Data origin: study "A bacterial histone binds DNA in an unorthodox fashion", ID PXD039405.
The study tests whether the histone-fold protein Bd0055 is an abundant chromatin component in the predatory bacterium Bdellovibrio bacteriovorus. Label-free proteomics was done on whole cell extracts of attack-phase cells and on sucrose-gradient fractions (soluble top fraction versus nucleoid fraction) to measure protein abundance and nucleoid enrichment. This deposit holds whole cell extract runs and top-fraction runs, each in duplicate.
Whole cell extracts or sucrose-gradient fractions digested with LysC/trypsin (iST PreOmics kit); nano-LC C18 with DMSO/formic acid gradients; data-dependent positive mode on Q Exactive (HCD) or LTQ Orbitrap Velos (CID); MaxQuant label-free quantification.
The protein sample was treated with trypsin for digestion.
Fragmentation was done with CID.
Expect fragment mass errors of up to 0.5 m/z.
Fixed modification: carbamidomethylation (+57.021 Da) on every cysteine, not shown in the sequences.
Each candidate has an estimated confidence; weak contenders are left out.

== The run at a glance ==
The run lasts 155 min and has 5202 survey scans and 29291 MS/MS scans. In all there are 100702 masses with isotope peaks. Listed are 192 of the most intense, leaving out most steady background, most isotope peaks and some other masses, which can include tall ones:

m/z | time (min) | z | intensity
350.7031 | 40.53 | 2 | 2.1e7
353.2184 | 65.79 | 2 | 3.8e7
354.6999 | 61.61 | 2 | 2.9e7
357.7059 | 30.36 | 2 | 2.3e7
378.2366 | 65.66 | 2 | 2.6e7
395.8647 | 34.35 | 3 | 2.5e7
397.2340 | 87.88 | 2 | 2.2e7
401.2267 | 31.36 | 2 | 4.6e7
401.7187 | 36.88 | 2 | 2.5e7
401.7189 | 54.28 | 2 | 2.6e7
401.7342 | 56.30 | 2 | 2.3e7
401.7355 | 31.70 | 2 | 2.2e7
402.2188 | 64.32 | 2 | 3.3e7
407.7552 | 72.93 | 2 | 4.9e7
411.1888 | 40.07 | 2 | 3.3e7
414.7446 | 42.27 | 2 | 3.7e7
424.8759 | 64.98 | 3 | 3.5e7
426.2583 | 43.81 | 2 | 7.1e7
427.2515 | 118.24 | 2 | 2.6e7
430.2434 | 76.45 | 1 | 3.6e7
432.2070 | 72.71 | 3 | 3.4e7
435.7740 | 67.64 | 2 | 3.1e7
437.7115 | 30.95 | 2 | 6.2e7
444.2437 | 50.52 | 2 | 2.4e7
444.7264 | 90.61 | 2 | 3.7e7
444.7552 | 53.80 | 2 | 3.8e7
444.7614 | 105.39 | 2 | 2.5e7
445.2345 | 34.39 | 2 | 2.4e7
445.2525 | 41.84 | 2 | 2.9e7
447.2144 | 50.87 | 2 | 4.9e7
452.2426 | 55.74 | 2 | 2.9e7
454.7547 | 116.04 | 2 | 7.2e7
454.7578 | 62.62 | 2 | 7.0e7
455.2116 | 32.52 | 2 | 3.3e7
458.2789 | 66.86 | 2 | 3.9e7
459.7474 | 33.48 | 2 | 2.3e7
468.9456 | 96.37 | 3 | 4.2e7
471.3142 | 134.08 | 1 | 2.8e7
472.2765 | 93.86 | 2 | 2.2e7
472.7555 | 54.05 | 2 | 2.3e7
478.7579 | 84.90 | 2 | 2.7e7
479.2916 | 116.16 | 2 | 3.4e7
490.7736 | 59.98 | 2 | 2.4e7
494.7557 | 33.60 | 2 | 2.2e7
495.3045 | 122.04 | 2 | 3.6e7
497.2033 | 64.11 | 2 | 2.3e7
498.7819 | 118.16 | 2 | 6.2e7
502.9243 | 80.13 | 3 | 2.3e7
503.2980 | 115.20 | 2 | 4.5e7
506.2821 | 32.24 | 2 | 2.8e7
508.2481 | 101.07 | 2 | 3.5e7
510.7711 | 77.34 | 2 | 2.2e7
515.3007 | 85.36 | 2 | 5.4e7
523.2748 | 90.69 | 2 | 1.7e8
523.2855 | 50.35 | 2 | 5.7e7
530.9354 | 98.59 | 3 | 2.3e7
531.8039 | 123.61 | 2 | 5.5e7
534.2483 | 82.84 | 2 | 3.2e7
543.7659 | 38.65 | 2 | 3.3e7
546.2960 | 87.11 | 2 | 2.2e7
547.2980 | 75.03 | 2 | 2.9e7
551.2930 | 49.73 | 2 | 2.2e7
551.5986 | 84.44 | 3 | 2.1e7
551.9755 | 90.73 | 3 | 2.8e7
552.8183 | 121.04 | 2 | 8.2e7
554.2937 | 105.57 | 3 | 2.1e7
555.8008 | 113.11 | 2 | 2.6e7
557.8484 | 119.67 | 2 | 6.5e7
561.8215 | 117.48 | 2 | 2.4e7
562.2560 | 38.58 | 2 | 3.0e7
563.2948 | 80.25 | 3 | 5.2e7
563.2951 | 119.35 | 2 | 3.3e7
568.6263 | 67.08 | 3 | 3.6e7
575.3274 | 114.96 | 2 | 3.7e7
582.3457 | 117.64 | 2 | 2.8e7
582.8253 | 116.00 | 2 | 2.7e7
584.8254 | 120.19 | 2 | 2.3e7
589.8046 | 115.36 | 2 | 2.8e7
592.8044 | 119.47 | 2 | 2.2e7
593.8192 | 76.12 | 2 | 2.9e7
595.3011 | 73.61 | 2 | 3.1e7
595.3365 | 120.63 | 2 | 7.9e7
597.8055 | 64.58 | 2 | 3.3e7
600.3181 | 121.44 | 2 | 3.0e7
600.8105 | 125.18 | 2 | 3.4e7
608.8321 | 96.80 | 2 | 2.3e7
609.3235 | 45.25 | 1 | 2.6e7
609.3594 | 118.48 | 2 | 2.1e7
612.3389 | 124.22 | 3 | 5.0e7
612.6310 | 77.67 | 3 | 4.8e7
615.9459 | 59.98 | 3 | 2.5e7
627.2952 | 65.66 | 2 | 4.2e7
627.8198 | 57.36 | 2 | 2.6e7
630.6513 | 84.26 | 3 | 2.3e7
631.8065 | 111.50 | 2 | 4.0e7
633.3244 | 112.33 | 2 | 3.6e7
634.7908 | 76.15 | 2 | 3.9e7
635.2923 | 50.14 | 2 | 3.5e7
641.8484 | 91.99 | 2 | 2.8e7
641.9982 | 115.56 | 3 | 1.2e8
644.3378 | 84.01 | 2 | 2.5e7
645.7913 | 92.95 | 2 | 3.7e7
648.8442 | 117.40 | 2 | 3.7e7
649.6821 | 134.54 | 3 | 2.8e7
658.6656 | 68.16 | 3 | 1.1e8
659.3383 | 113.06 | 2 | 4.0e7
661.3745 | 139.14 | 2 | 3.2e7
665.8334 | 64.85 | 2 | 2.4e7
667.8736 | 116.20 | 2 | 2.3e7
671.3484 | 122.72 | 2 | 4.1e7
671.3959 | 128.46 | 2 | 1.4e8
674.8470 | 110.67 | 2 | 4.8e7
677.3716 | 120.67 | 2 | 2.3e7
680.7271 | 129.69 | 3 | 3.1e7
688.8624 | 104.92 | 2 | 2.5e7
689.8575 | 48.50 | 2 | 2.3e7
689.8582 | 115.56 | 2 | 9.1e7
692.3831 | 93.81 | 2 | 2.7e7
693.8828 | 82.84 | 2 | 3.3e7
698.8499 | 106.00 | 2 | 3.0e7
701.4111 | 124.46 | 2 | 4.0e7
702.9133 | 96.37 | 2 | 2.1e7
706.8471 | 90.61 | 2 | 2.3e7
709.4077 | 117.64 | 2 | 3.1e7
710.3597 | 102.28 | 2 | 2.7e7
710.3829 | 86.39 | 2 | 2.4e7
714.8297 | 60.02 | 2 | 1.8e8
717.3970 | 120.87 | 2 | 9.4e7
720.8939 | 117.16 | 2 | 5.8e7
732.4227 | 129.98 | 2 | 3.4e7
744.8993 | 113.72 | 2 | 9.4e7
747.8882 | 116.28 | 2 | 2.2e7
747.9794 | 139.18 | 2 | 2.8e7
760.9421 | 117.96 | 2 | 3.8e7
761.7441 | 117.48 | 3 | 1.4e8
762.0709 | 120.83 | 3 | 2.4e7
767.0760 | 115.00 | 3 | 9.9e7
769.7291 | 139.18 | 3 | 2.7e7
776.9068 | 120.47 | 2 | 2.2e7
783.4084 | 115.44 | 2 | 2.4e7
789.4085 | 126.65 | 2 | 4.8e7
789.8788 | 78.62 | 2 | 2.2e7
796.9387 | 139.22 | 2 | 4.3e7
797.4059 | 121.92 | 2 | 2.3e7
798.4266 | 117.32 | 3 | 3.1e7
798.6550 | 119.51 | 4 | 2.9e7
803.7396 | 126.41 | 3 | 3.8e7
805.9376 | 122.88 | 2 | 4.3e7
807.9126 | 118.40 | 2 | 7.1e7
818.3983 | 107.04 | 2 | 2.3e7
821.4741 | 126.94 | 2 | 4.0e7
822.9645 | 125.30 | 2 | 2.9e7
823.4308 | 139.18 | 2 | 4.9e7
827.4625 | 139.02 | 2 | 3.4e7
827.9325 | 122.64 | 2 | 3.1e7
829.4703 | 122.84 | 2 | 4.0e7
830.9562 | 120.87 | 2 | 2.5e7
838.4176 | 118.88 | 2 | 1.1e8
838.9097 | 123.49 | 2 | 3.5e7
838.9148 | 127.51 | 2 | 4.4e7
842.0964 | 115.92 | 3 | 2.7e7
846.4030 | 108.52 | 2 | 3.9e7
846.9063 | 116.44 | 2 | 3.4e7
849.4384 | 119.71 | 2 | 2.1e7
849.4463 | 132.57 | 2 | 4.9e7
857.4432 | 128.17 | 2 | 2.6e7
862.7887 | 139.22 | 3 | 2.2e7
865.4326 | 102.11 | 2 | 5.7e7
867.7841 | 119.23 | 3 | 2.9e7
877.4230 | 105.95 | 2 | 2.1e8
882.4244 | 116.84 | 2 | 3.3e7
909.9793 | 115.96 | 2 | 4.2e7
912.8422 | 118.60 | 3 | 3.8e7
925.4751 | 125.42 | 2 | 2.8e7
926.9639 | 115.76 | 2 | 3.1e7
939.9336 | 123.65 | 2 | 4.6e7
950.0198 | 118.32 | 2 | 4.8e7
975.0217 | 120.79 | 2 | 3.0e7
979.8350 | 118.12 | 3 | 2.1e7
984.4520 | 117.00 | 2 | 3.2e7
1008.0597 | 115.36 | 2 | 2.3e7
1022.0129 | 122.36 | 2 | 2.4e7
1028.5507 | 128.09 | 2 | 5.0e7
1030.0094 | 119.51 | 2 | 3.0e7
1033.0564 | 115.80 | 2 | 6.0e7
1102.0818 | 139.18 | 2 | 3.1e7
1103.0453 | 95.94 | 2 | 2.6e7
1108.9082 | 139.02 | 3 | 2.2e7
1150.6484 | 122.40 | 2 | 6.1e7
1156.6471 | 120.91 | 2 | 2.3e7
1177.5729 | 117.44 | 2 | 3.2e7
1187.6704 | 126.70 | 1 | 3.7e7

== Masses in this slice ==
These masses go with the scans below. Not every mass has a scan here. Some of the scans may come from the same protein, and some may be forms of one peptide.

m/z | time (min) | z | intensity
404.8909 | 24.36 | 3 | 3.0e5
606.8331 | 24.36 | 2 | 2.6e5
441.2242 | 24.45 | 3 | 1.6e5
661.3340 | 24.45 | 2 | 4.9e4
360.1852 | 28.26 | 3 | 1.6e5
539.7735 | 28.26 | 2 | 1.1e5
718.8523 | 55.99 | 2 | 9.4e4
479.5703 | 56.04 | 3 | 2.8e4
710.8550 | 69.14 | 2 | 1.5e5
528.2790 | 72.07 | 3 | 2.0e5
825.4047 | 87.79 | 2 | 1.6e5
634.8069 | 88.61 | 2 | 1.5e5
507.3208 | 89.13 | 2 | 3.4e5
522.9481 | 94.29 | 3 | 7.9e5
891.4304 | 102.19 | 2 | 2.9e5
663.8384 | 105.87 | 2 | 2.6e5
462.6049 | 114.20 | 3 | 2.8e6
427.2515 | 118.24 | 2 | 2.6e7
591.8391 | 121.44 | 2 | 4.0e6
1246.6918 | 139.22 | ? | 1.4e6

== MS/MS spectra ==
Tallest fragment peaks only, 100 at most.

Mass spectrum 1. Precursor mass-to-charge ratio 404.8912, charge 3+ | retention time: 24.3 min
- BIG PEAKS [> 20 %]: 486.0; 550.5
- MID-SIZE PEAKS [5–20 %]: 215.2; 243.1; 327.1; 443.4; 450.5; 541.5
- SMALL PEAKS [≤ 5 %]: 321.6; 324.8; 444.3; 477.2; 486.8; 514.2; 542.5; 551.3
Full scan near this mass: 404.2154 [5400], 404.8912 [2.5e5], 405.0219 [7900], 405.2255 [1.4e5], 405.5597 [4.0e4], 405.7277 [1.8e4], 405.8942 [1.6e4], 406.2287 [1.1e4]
Top candidate: IEAAEQQPAKK (prob. 0.99)
Source protein: ATP synthase epsilon chain (atpC, Q6MGM8)
Annotation:
| m/z | ion |
|---|---|
| 443.4 | y4 |
| 450.5 | y8^2 |
| 486.0 | y9^2 |
| 550.5 | y10^2 |
| 243.1 | b2 |
| 514.2 | b5 |
| 541.5 | y10-18^2 |
| 215.2 | a2 |
| 444.3 | y4 M+1 |

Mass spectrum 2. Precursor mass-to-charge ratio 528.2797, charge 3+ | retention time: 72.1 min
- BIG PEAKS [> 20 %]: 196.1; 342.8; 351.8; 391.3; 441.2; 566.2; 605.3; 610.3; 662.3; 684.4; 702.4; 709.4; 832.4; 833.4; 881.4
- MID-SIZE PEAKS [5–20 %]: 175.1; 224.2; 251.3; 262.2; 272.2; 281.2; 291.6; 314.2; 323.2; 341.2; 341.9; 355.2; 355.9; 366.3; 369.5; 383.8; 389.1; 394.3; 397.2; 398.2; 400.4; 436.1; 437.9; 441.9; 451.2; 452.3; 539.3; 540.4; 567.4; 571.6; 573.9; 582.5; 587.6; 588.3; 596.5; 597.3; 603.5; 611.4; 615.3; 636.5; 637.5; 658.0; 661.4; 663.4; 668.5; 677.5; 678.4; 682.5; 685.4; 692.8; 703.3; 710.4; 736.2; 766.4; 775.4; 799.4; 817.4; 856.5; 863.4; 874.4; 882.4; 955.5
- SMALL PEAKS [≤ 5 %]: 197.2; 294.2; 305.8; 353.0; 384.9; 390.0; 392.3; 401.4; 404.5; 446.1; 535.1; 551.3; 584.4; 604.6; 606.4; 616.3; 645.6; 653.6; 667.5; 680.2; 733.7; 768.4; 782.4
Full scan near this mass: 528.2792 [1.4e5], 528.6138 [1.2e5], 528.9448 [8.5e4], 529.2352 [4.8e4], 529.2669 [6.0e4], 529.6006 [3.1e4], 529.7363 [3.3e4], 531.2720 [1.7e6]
Top candidate: IHM(ox)VIVGDPTIESR (prob. 0.99)
Source protein: Putative glycosyltransferase (Bd1868, Q6MLY5)
Annotation:
| m/z | ion |
|---|---|
| 175.1 | y1 |
| 262.2 | y2 |
| 391.3 | y3 |
| 196.1 | y3^2 |
| 605.3 | y5 |
| 702.4 | y6 |
| 351.8 | y6^2 |
| 817.4 | y7 |
| 874.4 | y8 |
| 251.3 | b2 |
| 398.2 | b3 |
| 610.3 | b5 |
| 709.4 | b6 |
| 355.2 | b6^2 |
| 766.4 | b7 |
| 383.8 | b7^2 |
| 881.4 | b8 |
| 441.2 | b8^2 |
| 661.4 | b12^2 |
| 684.4 | y6-18 |
| 400.4 | y7-18^2 |
| 392.3 | y3 M+1 |
| 606.4 | y5 M+1 |
| 611.4 | b5 M+1 |
| 685.4 | y6-18 M+1 |
| 703.3 | y6 M+1 |
| 710.4 | b6 M+1 |
| 882.4 | b8 M+1 |

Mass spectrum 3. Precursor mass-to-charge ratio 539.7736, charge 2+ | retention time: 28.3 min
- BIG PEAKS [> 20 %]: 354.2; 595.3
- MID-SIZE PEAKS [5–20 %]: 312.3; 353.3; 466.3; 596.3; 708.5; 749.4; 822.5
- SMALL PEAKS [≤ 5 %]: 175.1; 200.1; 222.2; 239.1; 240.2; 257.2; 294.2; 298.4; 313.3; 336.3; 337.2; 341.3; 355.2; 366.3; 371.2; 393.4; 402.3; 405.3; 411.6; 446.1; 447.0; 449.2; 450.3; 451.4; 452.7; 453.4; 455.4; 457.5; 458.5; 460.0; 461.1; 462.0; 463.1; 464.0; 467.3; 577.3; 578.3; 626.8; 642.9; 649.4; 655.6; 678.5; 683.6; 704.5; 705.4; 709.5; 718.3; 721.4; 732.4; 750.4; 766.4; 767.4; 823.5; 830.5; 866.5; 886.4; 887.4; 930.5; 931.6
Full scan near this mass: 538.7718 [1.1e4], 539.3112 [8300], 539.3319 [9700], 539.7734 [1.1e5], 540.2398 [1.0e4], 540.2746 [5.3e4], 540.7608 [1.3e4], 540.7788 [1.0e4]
Top candidate: QQNLPGEHR (prob. 0.98)
Source protein: PNPLA domain-containing protein (Bd3882, Q6MGP2)
Annotation:
| m/z | ion |
|---|---|
| 175.1 | y1 |
| 312.3 | y2 |
| 595.3 | y5 |
| 708.5 | y6 |
| 822.5 | y7 |
| 577.3 | y5-18 |
| 239.1 | b2-18 |
| 353.3 | b3-18 |
| 354.2 | b3-17 |
| 466.3 | b4-18 |
| 749.4 | b7-18 |
| 886.4 | b8-18 |
| 355.2 | b3-17 M+1 |
| 596.3 | y5 M+1 |
| 709.5 | y6 M+1 |
| 823.5 | y7 M+1 |

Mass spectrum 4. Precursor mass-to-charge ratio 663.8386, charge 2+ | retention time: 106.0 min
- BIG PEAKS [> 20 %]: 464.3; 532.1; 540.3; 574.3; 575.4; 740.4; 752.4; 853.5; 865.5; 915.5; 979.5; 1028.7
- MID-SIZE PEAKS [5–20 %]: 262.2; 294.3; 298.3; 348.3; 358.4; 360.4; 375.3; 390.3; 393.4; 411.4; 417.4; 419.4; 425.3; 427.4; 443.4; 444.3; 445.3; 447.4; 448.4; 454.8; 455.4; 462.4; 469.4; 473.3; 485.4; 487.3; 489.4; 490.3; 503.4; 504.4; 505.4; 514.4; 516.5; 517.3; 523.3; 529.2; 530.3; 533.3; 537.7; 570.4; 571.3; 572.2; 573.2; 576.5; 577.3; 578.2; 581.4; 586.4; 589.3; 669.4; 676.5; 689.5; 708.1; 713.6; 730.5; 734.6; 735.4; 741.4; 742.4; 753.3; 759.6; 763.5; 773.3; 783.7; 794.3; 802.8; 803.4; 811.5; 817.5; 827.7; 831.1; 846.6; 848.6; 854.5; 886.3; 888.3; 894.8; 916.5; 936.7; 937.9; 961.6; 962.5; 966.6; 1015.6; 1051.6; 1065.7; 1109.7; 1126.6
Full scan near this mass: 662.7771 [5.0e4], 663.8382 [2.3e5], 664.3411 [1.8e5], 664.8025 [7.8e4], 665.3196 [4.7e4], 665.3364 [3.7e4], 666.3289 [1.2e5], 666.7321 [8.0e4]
Top candidate: SLFNLNSSGLM(ox)K (prob. 0.90)
Source protein: PNPLA domain-containing protein (Bd3882, Q6MGP2)
Annotation:
| m/z | ion |
|---|---|
| 464.3 | y4 |
| 752.4 | y7 |
| 865.5 | y8 |
| 979.5 | y9 |
| 1126.6 | y10 |
| 348.3 | b3 |
| 462.4 | b4 |
| 575.4 | b5 |
| 689.5 | b6 |
| 390.3 | y3-17 |
| 735.4 | y7-17 |
| 444.3 | b4-18 |
| 445.3 | b4-17 |
| 1015.6 | b10-18 |
| 576.5 | b5 M+1 |
| 753.3 | y7 M+1 |

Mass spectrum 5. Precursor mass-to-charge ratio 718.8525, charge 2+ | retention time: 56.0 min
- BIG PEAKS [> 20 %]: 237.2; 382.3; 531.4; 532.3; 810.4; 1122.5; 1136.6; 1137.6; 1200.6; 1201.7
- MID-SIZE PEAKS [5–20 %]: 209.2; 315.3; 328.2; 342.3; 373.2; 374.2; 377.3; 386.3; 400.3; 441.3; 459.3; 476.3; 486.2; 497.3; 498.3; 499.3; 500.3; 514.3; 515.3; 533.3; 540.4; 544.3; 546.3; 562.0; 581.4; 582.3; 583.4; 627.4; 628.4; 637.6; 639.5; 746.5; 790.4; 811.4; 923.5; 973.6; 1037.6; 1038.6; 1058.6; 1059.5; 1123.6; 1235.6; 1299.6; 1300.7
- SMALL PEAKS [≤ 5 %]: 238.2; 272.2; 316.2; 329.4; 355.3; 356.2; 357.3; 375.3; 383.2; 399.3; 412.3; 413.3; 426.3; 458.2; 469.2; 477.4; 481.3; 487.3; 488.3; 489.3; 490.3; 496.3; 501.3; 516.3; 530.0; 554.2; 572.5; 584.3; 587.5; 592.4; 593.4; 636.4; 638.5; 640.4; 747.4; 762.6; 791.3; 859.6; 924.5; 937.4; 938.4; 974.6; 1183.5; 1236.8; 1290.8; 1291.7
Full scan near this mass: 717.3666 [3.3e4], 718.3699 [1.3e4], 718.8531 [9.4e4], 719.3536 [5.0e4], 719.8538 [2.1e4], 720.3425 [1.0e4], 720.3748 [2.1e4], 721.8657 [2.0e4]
Top candidate: HVYNLYM(ox)NAPAK (prob. 0.99)
Source protein: Putative glycosyltransferase (Bd1868, Q6MLY5)
Annotation:
| m/z | ion |
|---|---|
| 315.3 | y3 |
| 386.3 | y4 |
| 500.3 | y5 |
| 810.4 | y7 |
| 923.5 | y8 |
| 1037.6 | y9 |
| 1200.6 | y10 |
| 1299.6 | y11 |
| 237.2 | b2 |
| 400.3 | b3 |
| 514.3 | b4 |
| 627.4 | b5 |
| 790.4 | b6 |
| 937.4 | b7 |
| 1122.5 | b9 |
| 562.0 | b9^2 |
| 1290.8 | b11 |
| 382.3 | b3-18 |
| 496.3 | b4-18 |
| 497.3 | b4-17 |
| 209.2 | a2 |
| 383.2 | b3-18 M+1 |
| 628.4 | b5 M+1 |
| 811.4 | y7 M+1 |
| 924.5 | y8 M+1 |
| 1038.6 | y9 M+1 |
| 1123.6 | b9 M+1 |
| 1201.7 | y10 M+1 |
| 1291.7 | b11 M+1 |
| 1300.7 | y11 M+1 |

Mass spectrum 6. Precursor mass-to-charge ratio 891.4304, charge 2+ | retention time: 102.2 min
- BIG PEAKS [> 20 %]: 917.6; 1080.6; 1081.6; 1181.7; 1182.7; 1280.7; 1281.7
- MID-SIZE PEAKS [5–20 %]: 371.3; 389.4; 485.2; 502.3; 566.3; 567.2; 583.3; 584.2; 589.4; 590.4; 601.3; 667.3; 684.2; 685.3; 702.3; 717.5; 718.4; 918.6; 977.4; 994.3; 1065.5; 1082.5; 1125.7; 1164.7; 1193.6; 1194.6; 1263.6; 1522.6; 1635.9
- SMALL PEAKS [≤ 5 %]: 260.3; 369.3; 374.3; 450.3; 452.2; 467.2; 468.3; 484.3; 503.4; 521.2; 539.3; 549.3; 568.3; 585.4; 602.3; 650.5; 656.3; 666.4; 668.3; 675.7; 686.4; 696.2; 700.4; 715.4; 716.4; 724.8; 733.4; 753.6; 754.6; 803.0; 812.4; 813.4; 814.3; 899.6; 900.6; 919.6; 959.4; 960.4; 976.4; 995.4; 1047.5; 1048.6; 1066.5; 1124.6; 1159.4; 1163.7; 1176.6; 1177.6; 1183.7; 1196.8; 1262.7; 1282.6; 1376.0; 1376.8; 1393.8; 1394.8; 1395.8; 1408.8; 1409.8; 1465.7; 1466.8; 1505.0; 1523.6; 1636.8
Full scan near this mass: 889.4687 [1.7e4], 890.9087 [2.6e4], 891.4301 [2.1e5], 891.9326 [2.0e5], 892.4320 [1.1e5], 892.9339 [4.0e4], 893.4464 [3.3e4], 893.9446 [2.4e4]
Top candidate: DSNGQVTYEAQSLELK (prob. 0.99)
Source protein: Putative glycosyltransferase (Bd1868, Q6MLY5)
Annotation:
| m/z | ion |
|---|---|
| 260.3 | y2 |
| 389.4 | y3 |
| 589.4 | y5 |
| 717.5 | y6 |
| 917.6 | y8 |
| 1080.6 | y9 |
| 1181.7 | y10 |
| 1280.7 | y11 |
| 1408.8 | y12 |
| 1465.7 | y13 |
| 733.4 | y13^2 |
| 374.3 | b4 |
| 601.3 | b6 |
| 702.3 | b7 |
| 994.3 | b9 |
| 1065.5 | b10 |
| 1193.6 | b11 |
| 1393.8 | b13 |
| 1635.9 | b15 |
| 371.3 | y3-18 |
| 700.4 | y6-17 |
| 1163.7 | y10-18 |
| 1164.7 | y10-17 |
| 484.3 | b5-18 |
| 485.2 | b5-17 |
| 583.3 | b6-18 |
| 584.2 | b6-17 |
| 976.4 | b9-18 |
| 977.4 | b9-17 |
| 1047.5 | b10-18 |
| 1176.6 | b11-17 |
| 1263.6 | b12-17 |
| 502.3 | b5 or y4 |
| 585.4 | b6-17 M+1 |
| 590.4 | y5 M+1 |
| 602.3 | b6 M+1 |
| 718.4 | y6 M+1 |
| 918.6 | y8 M+1 |
| 995.4 | b9 M+1 |
| 1066.5 | b10 M+1 |
| 1081.6 | y9 M+1 |
| 1177.6 | b11-17 M+1 |
| 1182.7 | y10 M+1 |
| 1194.6 | b11 M+1 |
| 1281.7 | y11 M+1 |
| 1394.8 | b13 M+1 |
| 1466.8 | y13 M+1 |
| 1636.8 | b15 M+1 |

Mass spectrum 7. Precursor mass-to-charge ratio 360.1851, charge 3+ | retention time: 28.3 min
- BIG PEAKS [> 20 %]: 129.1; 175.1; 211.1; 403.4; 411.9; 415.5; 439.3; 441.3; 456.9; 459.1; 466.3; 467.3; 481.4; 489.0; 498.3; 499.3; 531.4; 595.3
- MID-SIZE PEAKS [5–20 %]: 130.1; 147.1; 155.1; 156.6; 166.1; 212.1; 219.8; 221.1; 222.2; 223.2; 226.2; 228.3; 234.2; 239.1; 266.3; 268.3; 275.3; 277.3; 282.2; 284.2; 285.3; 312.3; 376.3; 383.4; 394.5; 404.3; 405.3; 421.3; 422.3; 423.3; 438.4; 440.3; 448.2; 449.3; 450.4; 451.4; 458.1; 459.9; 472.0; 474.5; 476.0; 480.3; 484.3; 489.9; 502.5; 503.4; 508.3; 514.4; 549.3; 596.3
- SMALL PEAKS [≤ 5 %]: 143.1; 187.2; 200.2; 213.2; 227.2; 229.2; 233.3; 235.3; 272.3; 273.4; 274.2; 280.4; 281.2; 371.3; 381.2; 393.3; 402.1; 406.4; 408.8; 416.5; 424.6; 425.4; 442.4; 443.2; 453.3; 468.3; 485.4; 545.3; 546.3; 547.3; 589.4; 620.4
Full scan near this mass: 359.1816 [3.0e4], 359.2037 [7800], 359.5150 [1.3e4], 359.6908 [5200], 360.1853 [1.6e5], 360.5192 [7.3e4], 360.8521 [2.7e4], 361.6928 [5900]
Same neutral mass as scan 3, in a different charge state and at about the same time. Recurring here: scan 3's y1, y2 and y5.
Top candidate: QQNLPGEHR (prob. 0.99)
Source protein: PNPLA domain-containing protein (Bd3882, Q6MGP2)
Annotation:
| m/z | ion |
|---|---|
| 175.1 | y1 |
| 312.3 | y2 |
| 156.6 | y2^2 |
| 441.3 | y3 |
| 498.3 | y4 |
| 595.3 | y5 |
| 411.9 | y7^2 |
| 476.0 | y8^2 |
| 371.3 | b3 |
| 484.3 | b4 |
| 239.1 | b2-18 |
| 442.4 | y3 M+1 |
| 485.4 | b4 M+1 |
| 499.3 | y4 M+1 |
| 596.3 | y5 M+1 |

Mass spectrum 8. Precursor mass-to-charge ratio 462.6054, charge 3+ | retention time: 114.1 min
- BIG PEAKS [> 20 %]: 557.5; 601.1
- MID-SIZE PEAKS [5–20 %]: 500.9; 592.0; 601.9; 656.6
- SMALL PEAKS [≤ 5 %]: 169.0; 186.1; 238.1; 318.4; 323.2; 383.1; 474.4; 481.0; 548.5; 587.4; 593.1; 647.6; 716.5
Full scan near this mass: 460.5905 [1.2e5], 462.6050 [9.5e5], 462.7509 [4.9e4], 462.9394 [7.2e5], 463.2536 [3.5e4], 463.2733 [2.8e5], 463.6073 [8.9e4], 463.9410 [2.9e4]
Top candidate: none found

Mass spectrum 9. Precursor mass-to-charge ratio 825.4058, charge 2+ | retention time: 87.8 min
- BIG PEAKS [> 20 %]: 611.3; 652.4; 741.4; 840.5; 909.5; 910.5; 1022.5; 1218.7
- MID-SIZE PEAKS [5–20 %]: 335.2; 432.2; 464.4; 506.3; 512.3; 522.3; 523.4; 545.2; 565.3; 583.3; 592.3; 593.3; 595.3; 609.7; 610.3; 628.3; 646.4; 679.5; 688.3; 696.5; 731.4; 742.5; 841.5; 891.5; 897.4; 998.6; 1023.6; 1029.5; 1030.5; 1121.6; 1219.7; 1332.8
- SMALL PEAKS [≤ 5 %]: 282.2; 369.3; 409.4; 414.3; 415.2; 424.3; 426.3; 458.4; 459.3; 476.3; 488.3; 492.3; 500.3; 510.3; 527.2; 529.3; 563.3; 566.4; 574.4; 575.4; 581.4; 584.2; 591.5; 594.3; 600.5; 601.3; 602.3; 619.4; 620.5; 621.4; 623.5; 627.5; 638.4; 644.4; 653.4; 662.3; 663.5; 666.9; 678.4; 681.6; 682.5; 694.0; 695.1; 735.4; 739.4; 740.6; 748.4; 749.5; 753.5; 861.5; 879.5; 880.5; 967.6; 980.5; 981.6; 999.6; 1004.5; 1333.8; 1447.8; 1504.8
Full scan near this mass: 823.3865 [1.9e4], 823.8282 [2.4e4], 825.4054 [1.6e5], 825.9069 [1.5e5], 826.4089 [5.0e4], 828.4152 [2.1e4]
Top candidate: TTDNPVLVGTGMESTK (prob. 0.99)
Source protein: NADH-quinone oxidoreductase subunit J (nuoJ, Q6MGN4)
Annotation:
| m/z | ion |
|---|---|
| 335.2 | y3 |
| 464.4 | y4 |
| 595.3 | y5 |
| 652.4 | y6 |
| 753.5 | y7 |
| 909.5 | y9 |
| 1022.5 | y10 |
| 1121.6 | y11 |
| 1218.7 | y12 |
| 1332.8 | y13 |
| 666.9 | y13^2 |
| 1447.8 | y14 |
| 432.2 | b4 |
| 529.3 | b5 |
| 628.3 | b6 |
| 741.4 | b7 |
| 840.5 | b8 |
| 897.4 | b9 |
| 998.6 | b10 |
| 735.4 | y7-18 |
| 891.5 | y9-18 |
| 1004.5 | y10-18 |
| 414.3 | b4-18 |
| 415.2 | b4-17 |
| 610.3 | b6-18 |
| 611.3 | b6-17 |
| 879.5 | b9-18 |
| 980.5 | b10-18 |
| 653.4 | y6 M+1 |
| 742.5 | b7 M+1 |
| 841.5 | b8 M+1 |
| 910.5 | y9 M+1 |
| 999.6 | b10 M+1 |
| 1023.6 | y10 M+1 |
| 1219.7 | y12 M+1 |
| 1333.8 | y13 M+1 |

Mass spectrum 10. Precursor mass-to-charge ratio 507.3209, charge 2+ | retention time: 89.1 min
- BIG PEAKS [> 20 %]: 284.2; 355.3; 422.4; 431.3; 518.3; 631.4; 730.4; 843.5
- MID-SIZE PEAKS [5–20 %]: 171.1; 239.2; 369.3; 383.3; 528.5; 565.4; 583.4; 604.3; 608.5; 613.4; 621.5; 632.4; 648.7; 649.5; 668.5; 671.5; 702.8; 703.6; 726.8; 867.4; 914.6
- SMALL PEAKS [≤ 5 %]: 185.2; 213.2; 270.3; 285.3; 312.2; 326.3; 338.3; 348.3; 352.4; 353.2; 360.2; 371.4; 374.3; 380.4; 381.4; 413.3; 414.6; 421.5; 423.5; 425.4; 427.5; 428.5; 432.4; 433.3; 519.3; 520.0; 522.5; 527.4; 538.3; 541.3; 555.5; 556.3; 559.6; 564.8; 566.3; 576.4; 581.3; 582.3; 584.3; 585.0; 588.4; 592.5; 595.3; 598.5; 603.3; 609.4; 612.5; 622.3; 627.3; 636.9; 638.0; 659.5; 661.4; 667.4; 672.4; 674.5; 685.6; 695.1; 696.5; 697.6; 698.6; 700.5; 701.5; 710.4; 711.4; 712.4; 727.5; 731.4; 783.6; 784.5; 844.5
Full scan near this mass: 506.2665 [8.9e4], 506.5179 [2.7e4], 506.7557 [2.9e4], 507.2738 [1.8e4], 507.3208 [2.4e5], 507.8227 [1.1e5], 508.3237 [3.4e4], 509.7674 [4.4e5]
Top candidate: VALVLSGGGIK (prob. 0.99)
Source protein: PNPLA domain-containing protein (Bd3882, Q6MGP2)
Annotation:
| m/z | ion |
|---|---|
| 374.3 | y4 |
| 431.3 | y5 |
| 518.3 | y6 |
| 631.4 | y7 |
| 730.4 | y8 |
| 843.5 | y9 |
| 422.4 | y9^2 |
| 914.6 | y10 |
| 171.1 | b2 |
| 284.2 | b3 |
| 383.3 | b4 |
| 583.4 | b6 |
| 697.6 | b8 |
| 613.4 | y7-18 |
| 565.4 | b6-18 |
| 355.3 | a4 |
| 432.4 | y5 M+1 |
| 519.3 | y6 M+1 |
| 566.3 | b6-18 M+1 |
| 584.3 | b6 M+1 |
| 632.4 | y7 M+1 |
| 731.4 | y8 M+1 |
| 844.5 | y9 M+1 |

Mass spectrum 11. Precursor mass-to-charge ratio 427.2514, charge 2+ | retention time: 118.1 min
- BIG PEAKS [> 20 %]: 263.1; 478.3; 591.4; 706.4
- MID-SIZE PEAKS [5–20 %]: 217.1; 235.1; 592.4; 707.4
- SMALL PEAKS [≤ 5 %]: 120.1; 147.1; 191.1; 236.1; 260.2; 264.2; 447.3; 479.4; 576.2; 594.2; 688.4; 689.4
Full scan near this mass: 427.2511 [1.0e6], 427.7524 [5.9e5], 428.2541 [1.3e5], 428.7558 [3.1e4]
Top candidate: unassigned

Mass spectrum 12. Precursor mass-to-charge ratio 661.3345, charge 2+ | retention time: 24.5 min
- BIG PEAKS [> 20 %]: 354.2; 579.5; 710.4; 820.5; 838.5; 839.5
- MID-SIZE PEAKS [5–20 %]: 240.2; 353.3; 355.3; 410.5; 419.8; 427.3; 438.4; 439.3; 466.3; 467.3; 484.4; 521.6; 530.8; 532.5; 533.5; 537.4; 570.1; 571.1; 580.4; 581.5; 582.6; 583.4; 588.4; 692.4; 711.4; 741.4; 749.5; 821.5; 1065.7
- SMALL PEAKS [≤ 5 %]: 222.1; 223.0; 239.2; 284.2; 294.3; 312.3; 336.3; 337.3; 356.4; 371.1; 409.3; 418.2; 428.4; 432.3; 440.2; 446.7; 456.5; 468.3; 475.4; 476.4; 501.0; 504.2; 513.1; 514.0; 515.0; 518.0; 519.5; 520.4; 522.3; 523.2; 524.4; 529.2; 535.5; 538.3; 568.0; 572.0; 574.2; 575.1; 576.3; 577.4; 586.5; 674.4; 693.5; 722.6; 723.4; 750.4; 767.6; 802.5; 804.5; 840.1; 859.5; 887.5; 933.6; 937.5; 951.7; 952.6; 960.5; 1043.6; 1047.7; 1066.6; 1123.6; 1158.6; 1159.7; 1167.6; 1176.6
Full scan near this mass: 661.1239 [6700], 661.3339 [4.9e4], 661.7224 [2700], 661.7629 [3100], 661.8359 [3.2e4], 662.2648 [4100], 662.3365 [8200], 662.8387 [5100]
Against scan 7, this peptide measures about 243.12 Da heavier. Recurring here: that scan's b4. Shifted by that mass: scan 7's y1 to 418.2 (y3 here), y4 to 741.4 (y6 here), y5 to 838.5 (y7 here).
Top candidate: QQNLPGEHRDK (prob. 0.99)
Source protein: PNPLA domain-containing protein (Bd3882, Q6MGP2)
Annotation:
| m/z | ion |
|---|---|
| 418.2 | y3 |
| 741.4 | y6 |
| 838.5 | y7 |
| 419.8 | y7^2 |
| 951.7 | y8 |
| 1065.7 | y9 |
| 484.4 | b4 |
| 767.6 | b7 |
| 530.8 | b9^2 |
| 537.4 | y4-18 |
| 723.4 | y6-18 |
| 820.5 | y7-18 |
| 933.6 | y8-18 |
| 239.2 | b2-18 |
| 240.2 | b2-17 |
| 353.3 | b3-18 |
| 354.2 | b3-17 |
| 466.3 | b4-18 |
| 467.3 | b4-17 |
| 749.5 | b7-18 |
| 887.5 | b8-17 |
| 1043.6 | b9-17 |
| 1158.6 | b10-17 |
| 579.5 | b10-18^2 |
| 588.4 | b10^2 or y10-18^2 |
| 355.3 | b3-17 M+1 |
| 468.3 | b4-17 M+1 |
| 821.5 | y7-18 M+1 |
| 839.5 | y7 M+1 |
| 1066.6 | y9 M+1 |

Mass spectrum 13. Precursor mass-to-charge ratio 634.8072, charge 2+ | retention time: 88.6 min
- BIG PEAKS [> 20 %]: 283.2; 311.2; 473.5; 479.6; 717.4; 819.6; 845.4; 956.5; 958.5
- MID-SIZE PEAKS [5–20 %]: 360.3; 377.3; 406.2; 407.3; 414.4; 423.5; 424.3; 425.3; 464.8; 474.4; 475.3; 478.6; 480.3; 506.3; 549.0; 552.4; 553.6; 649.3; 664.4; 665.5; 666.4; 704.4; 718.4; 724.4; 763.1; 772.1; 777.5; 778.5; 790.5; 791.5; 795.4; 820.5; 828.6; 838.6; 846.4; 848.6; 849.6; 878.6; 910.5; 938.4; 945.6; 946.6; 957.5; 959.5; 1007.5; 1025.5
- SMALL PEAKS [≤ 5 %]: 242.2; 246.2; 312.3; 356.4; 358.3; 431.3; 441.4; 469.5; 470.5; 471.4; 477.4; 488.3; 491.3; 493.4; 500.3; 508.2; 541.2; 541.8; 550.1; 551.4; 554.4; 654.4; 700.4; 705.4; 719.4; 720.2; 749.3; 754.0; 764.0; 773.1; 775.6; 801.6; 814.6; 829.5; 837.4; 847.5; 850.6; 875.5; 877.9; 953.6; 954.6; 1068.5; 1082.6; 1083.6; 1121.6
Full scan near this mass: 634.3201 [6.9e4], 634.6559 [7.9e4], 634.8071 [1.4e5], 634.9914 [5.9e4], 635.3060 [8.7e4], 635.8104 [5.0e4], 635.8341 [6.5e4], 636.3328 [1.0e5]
Top candidate: FYIQNPEMAR (prob. 0.99)
Source protein: Putative glycosyltransferase (Bd1868, Q6MLY5)
Annotation:
| m/z | ion |
|---|---|
| 246.2 | y2 |
| 377.3 | y3 |
| 506.3 | y4 |
| 717.4 | y6 |
| 845.4 | y7 |
| 958.5 | y8 |
| 1121.6 | y9 |
| 311.2 | b2 |
| 424.3 | b3 |
| 552.4 | b4 |
| 666.4 | b5 |
| 488.3 | y4-18 |
| 700.4 | y6-17 |
| 406.2 | b3-18 |
| 649.3 | b5-17 |
| 875.5 | b7-17 |
| 283.2 | a2 |
| 718.4 | y6 M+1 |
| 846.4 | y7 M+1 |
| 959.5 | y8 M+1 |

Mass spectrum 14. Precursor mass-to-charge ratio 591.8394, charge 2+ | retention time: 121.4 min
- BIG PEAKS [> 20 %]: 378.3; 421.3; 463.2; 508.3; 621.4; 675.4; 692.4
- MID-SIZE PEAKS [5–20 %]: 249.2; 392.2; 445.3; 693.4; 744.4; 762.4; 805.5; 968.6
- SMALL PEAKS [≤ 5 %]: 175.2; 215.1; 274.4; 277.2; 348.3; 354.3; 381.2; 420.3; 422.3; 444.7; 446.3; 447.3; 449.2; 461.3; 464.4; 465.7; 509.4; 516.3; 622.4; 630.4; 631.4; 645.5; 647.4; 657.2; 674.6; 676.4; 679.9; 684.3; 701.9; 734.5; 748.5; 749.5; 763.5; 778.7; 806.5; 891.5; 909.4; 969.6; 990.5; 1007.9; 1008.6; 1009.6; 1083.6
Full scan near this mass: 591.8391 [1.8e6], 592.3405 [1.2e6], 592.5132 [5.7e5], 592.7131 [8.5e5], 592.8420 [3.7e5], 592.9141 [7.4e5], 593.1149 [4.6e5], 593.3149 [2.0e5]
Top candidate: unassigned

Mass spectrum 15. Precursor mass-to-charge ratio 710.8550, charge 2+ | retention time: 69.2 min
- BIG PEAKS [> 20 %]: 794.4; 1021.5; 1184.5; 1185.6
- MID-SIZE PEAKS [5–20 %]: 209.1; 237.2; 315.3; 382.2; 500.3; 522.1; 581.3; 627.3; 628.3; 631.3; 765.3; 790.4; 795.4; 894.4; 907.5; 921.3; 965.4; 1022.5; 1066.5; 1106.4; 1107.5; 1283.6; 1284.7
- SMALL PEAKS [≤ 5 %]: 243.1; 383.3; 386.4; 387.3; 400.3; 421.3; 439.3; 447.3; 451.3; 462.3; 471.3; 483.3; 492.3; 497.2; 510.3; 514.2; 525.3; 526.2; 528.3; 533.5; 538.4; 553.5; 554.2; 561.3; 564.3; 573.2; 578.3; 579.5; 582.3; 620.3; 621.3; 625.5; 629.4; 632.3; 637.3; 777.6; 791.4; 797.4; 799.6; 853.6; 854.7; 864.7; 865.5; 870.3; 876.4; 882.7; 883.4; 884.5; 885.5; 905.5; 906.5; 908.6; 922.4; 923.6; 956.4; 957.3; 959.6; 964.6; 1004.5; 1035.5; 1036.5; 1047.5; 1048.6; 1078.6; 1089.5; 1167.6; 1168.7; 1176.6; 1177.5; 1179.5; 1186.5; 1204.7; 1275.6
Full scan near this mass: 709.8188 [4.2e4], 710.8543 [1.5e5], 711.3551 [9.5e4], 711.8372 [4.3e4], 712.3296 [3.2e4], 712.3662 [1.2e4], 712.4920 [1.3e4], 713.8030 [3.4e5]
Relative to scan 5, the neutral mass is about 15.99 Da lighter. The peaks in common include scan 5's b2, b4, b5, b6, y3 and y5. Shifted by that mass: scan 5's b7 to 921.3, b9 to 1106.4, y7 to 794.4, y8 to 907.5, y9 to 1021.5.
Top candidate: HVYNLYMNAPAK (prob. 0.99)
Source protein: Putative glycosyltransferase (Bd1868, Q6MLY5)
Annotation:
| m/z | ion |
|---|---|
| 315.3 | y3 |
| 500.3 | y5 |
| 631.3 | y6 |
| 794.4 | y7 |
| 907.5 | y8 |
| 1021.5 | y9 |
| 1184.5 | y10 |
| 1283.6 | y11 |
| 237.2 | b2 |
| 514.2 | b4 |
| 627.3 | b5 |
| 790.4 | b6 |
| 921.3 | b7 |
| 1035.5 | b8 |
| 1106.4 | b9 |
| 483.3 | y5-17 |
| 1167.6 | y10-17 |
| 382.2 | b3-18 |
| 497.2 | b4-17 |
| 1089.5 | b9-17 |
| 209.1 | a2 |
| 383.3 | b3-18 M+1 |
| 632.3 | y6 M+1 |
| 791.4 | b6 M+1 |
| 795.4 | y7 M+1 |
| 908.6 | y8 M+1 |
| 922.4 | b7 M+1 |
| 1022.5 | y9 M+1 |
| 1036.5 | b8 M+1 |
| 1107.5 | b9 M+1 |
| 1168.7 | y10-17 M+1 |
| 1185.6 | y10 M+1 |
| 1284.7 | y11 M+1 |

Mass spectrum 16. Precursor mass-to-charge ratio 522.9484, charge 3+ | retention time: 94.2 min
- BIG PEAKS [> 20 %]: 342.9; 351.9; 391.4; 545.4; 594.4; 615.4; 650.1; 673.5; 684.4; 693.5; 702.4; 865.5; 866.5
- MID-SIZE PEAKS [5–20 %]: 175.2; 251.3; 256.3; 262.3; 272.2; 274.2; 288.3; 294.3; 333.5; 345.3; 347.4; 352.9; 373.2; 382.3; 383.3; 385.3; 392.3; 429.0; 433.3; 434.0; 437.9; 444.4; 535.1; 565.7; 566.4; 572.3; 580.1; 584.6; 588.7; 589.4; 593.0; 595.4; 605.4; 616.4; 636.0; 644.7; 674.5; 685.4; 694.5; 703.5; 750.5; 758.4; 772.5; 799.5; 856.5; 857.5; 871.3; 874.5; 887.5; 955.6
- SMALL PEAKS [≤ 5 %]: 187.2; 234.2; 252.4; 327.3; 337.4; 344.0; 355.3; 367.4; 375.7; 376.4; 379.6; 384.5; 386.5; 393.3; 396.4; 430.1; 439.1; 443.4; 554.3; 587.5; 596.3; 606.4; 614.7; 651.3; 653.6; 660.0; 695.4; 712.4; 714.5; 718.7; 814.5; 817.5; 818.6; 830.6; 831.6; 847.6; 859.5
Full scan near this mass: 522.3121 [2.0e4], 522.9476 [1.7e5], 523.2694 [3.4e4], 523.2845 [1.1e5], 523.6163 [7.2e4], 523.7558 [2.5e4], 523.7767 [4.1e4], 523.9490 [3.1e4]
Against scan 2, this peptide measures about 15.99 Da lighter. Shared peaks include that scan's y1, y2, y3, y5, y6, y6^2, y7 and y8. Shifted by that mass, divided by the ion's charge: that scan's b3 to 382.3, b5 to 594.4, b6 to 693.5, b6^2 to 347.4, b7 to 750.5.
Top candidate: IHMVIVGDPTIESR (prob. 0.99)
Source protein: Putative glycosyltransferase (Bd1868, Q6MLY5)
Annotation:
| m/z | ion |
|---|---|
| 175.2 | y1 |
| 262.3 | y2 |
| 391.4 | y3 |
| 605.4 | y5 |
| 702.4 | y6 |
| 351.9 | y6^2 |
| 817.5 | y7 |
| 874.5 | y8 |
| 437.9 | y8^2 |
| 251.3 | b2 |
| 382.3 | b3 |
| 594.4 | b5 |
| 693.5 | b6 |
| 347.4 | b6^2 |
| 750.5 | b7 |
| 865.5 | b8 |
| 433.3 | b8^2 |
| 373.2 | y3-18 |
| 684.4 | y6-18 |
| 535.1 | y10-18^2 |
| 650.1 | y12-18^2 |
| 580.1 | b11-18^2 |
| 383.3 | b3 M+1 |
| 392.3 | y3 M+1 |
| 595.4 | b5 M+1 |
| 606.4 | y5 M+1 |
| 694.5 | b6 M+1 |
| 703.5 | y6 M+1 |
| 866.5 | b8 M+1 |

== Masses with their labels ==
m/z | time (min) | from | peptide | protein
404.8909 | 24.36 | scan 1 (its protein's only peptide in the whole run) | IEAAEQQPAKK | atpC (rests on one peptide)
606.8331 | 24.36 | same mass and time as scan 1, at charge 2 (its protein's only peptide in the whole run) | IEAAEQQPAKK | atpC (rests on one peptide)
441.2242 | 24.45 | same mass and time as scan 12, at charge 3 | QQNLPGEHRDK | PNPLA domain-containing protein (Q6MGP2)
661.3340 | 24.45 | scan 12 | QQNLPGEHRDK | PNPLA domain-containing protein (Q6MGP2)
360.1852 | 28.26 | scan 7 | QQNLPGEHR | PNPLA domain-containing protein (Q6MGP2)
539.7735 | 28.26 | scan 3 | QQNLPGEHR | PNPLA domain-containing protein (Q6MGP2)
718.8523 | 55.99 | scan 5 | HVYNLYM(ox)NAPAK | Putative glycosyltransferase (Q6MLY5)
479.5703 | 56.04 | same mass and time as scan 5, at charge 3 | HVYNLYM(ox)NAPAK | Putative glycosyltransferase (Q6MLY5)
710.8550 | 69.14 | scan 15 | HVYNLYMNAPAK | Putative glycosyltransferase (Q6MLY5)
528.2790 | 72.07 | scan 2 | IHM(ox)VIVGDPTIESR | Putative glycosyltransferase (Q6MLY5)
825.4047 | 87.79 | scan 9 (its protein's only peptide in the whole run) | TTDNPVLVGTGMESTK | nuoJ (rests on one peptide)
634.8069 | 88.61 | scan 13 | FYIQNPEMAR | Putative glycosyltransferase (Q6MLY5)
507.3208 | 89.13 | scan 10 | VALVLSGGGIK | PNPLA domain-containing protein (Q6MGP2)
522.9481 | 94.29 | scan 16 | IHMVIVGDPTIESR | Putative glycosyltransferase (Q6MLY5)
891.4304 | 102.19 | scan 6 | DSNGQVTYEAQSLELK | Putative glycosyltransferase (Q6MLY5)
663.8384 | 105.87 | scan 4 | SLFNLNSSGLM(ox)K | PNPLA domain-containing protein (Q6MGP2)
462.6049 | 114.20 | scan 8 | no label | -
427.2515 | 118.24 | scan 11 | no label | -
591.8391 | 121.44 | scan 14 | no label | -
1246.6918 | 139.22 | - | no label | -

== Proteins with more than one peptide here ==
- Scans 2, 5, 6, 13, 15 and 16: 4 peptides of Putative glycosyltransferase (Bd1868, Q6MLY5). These scans cover residues 109-120, 222-251 and 344-353 of its 388 residues.
- Scans 3, 4, 7, 10 and 12: 4 peptides of PNPLA domain-containing protein (Bd3882, Q6MGP2). These scans cover residues 9-19, 112-123 and 327-337 of its 399 residues.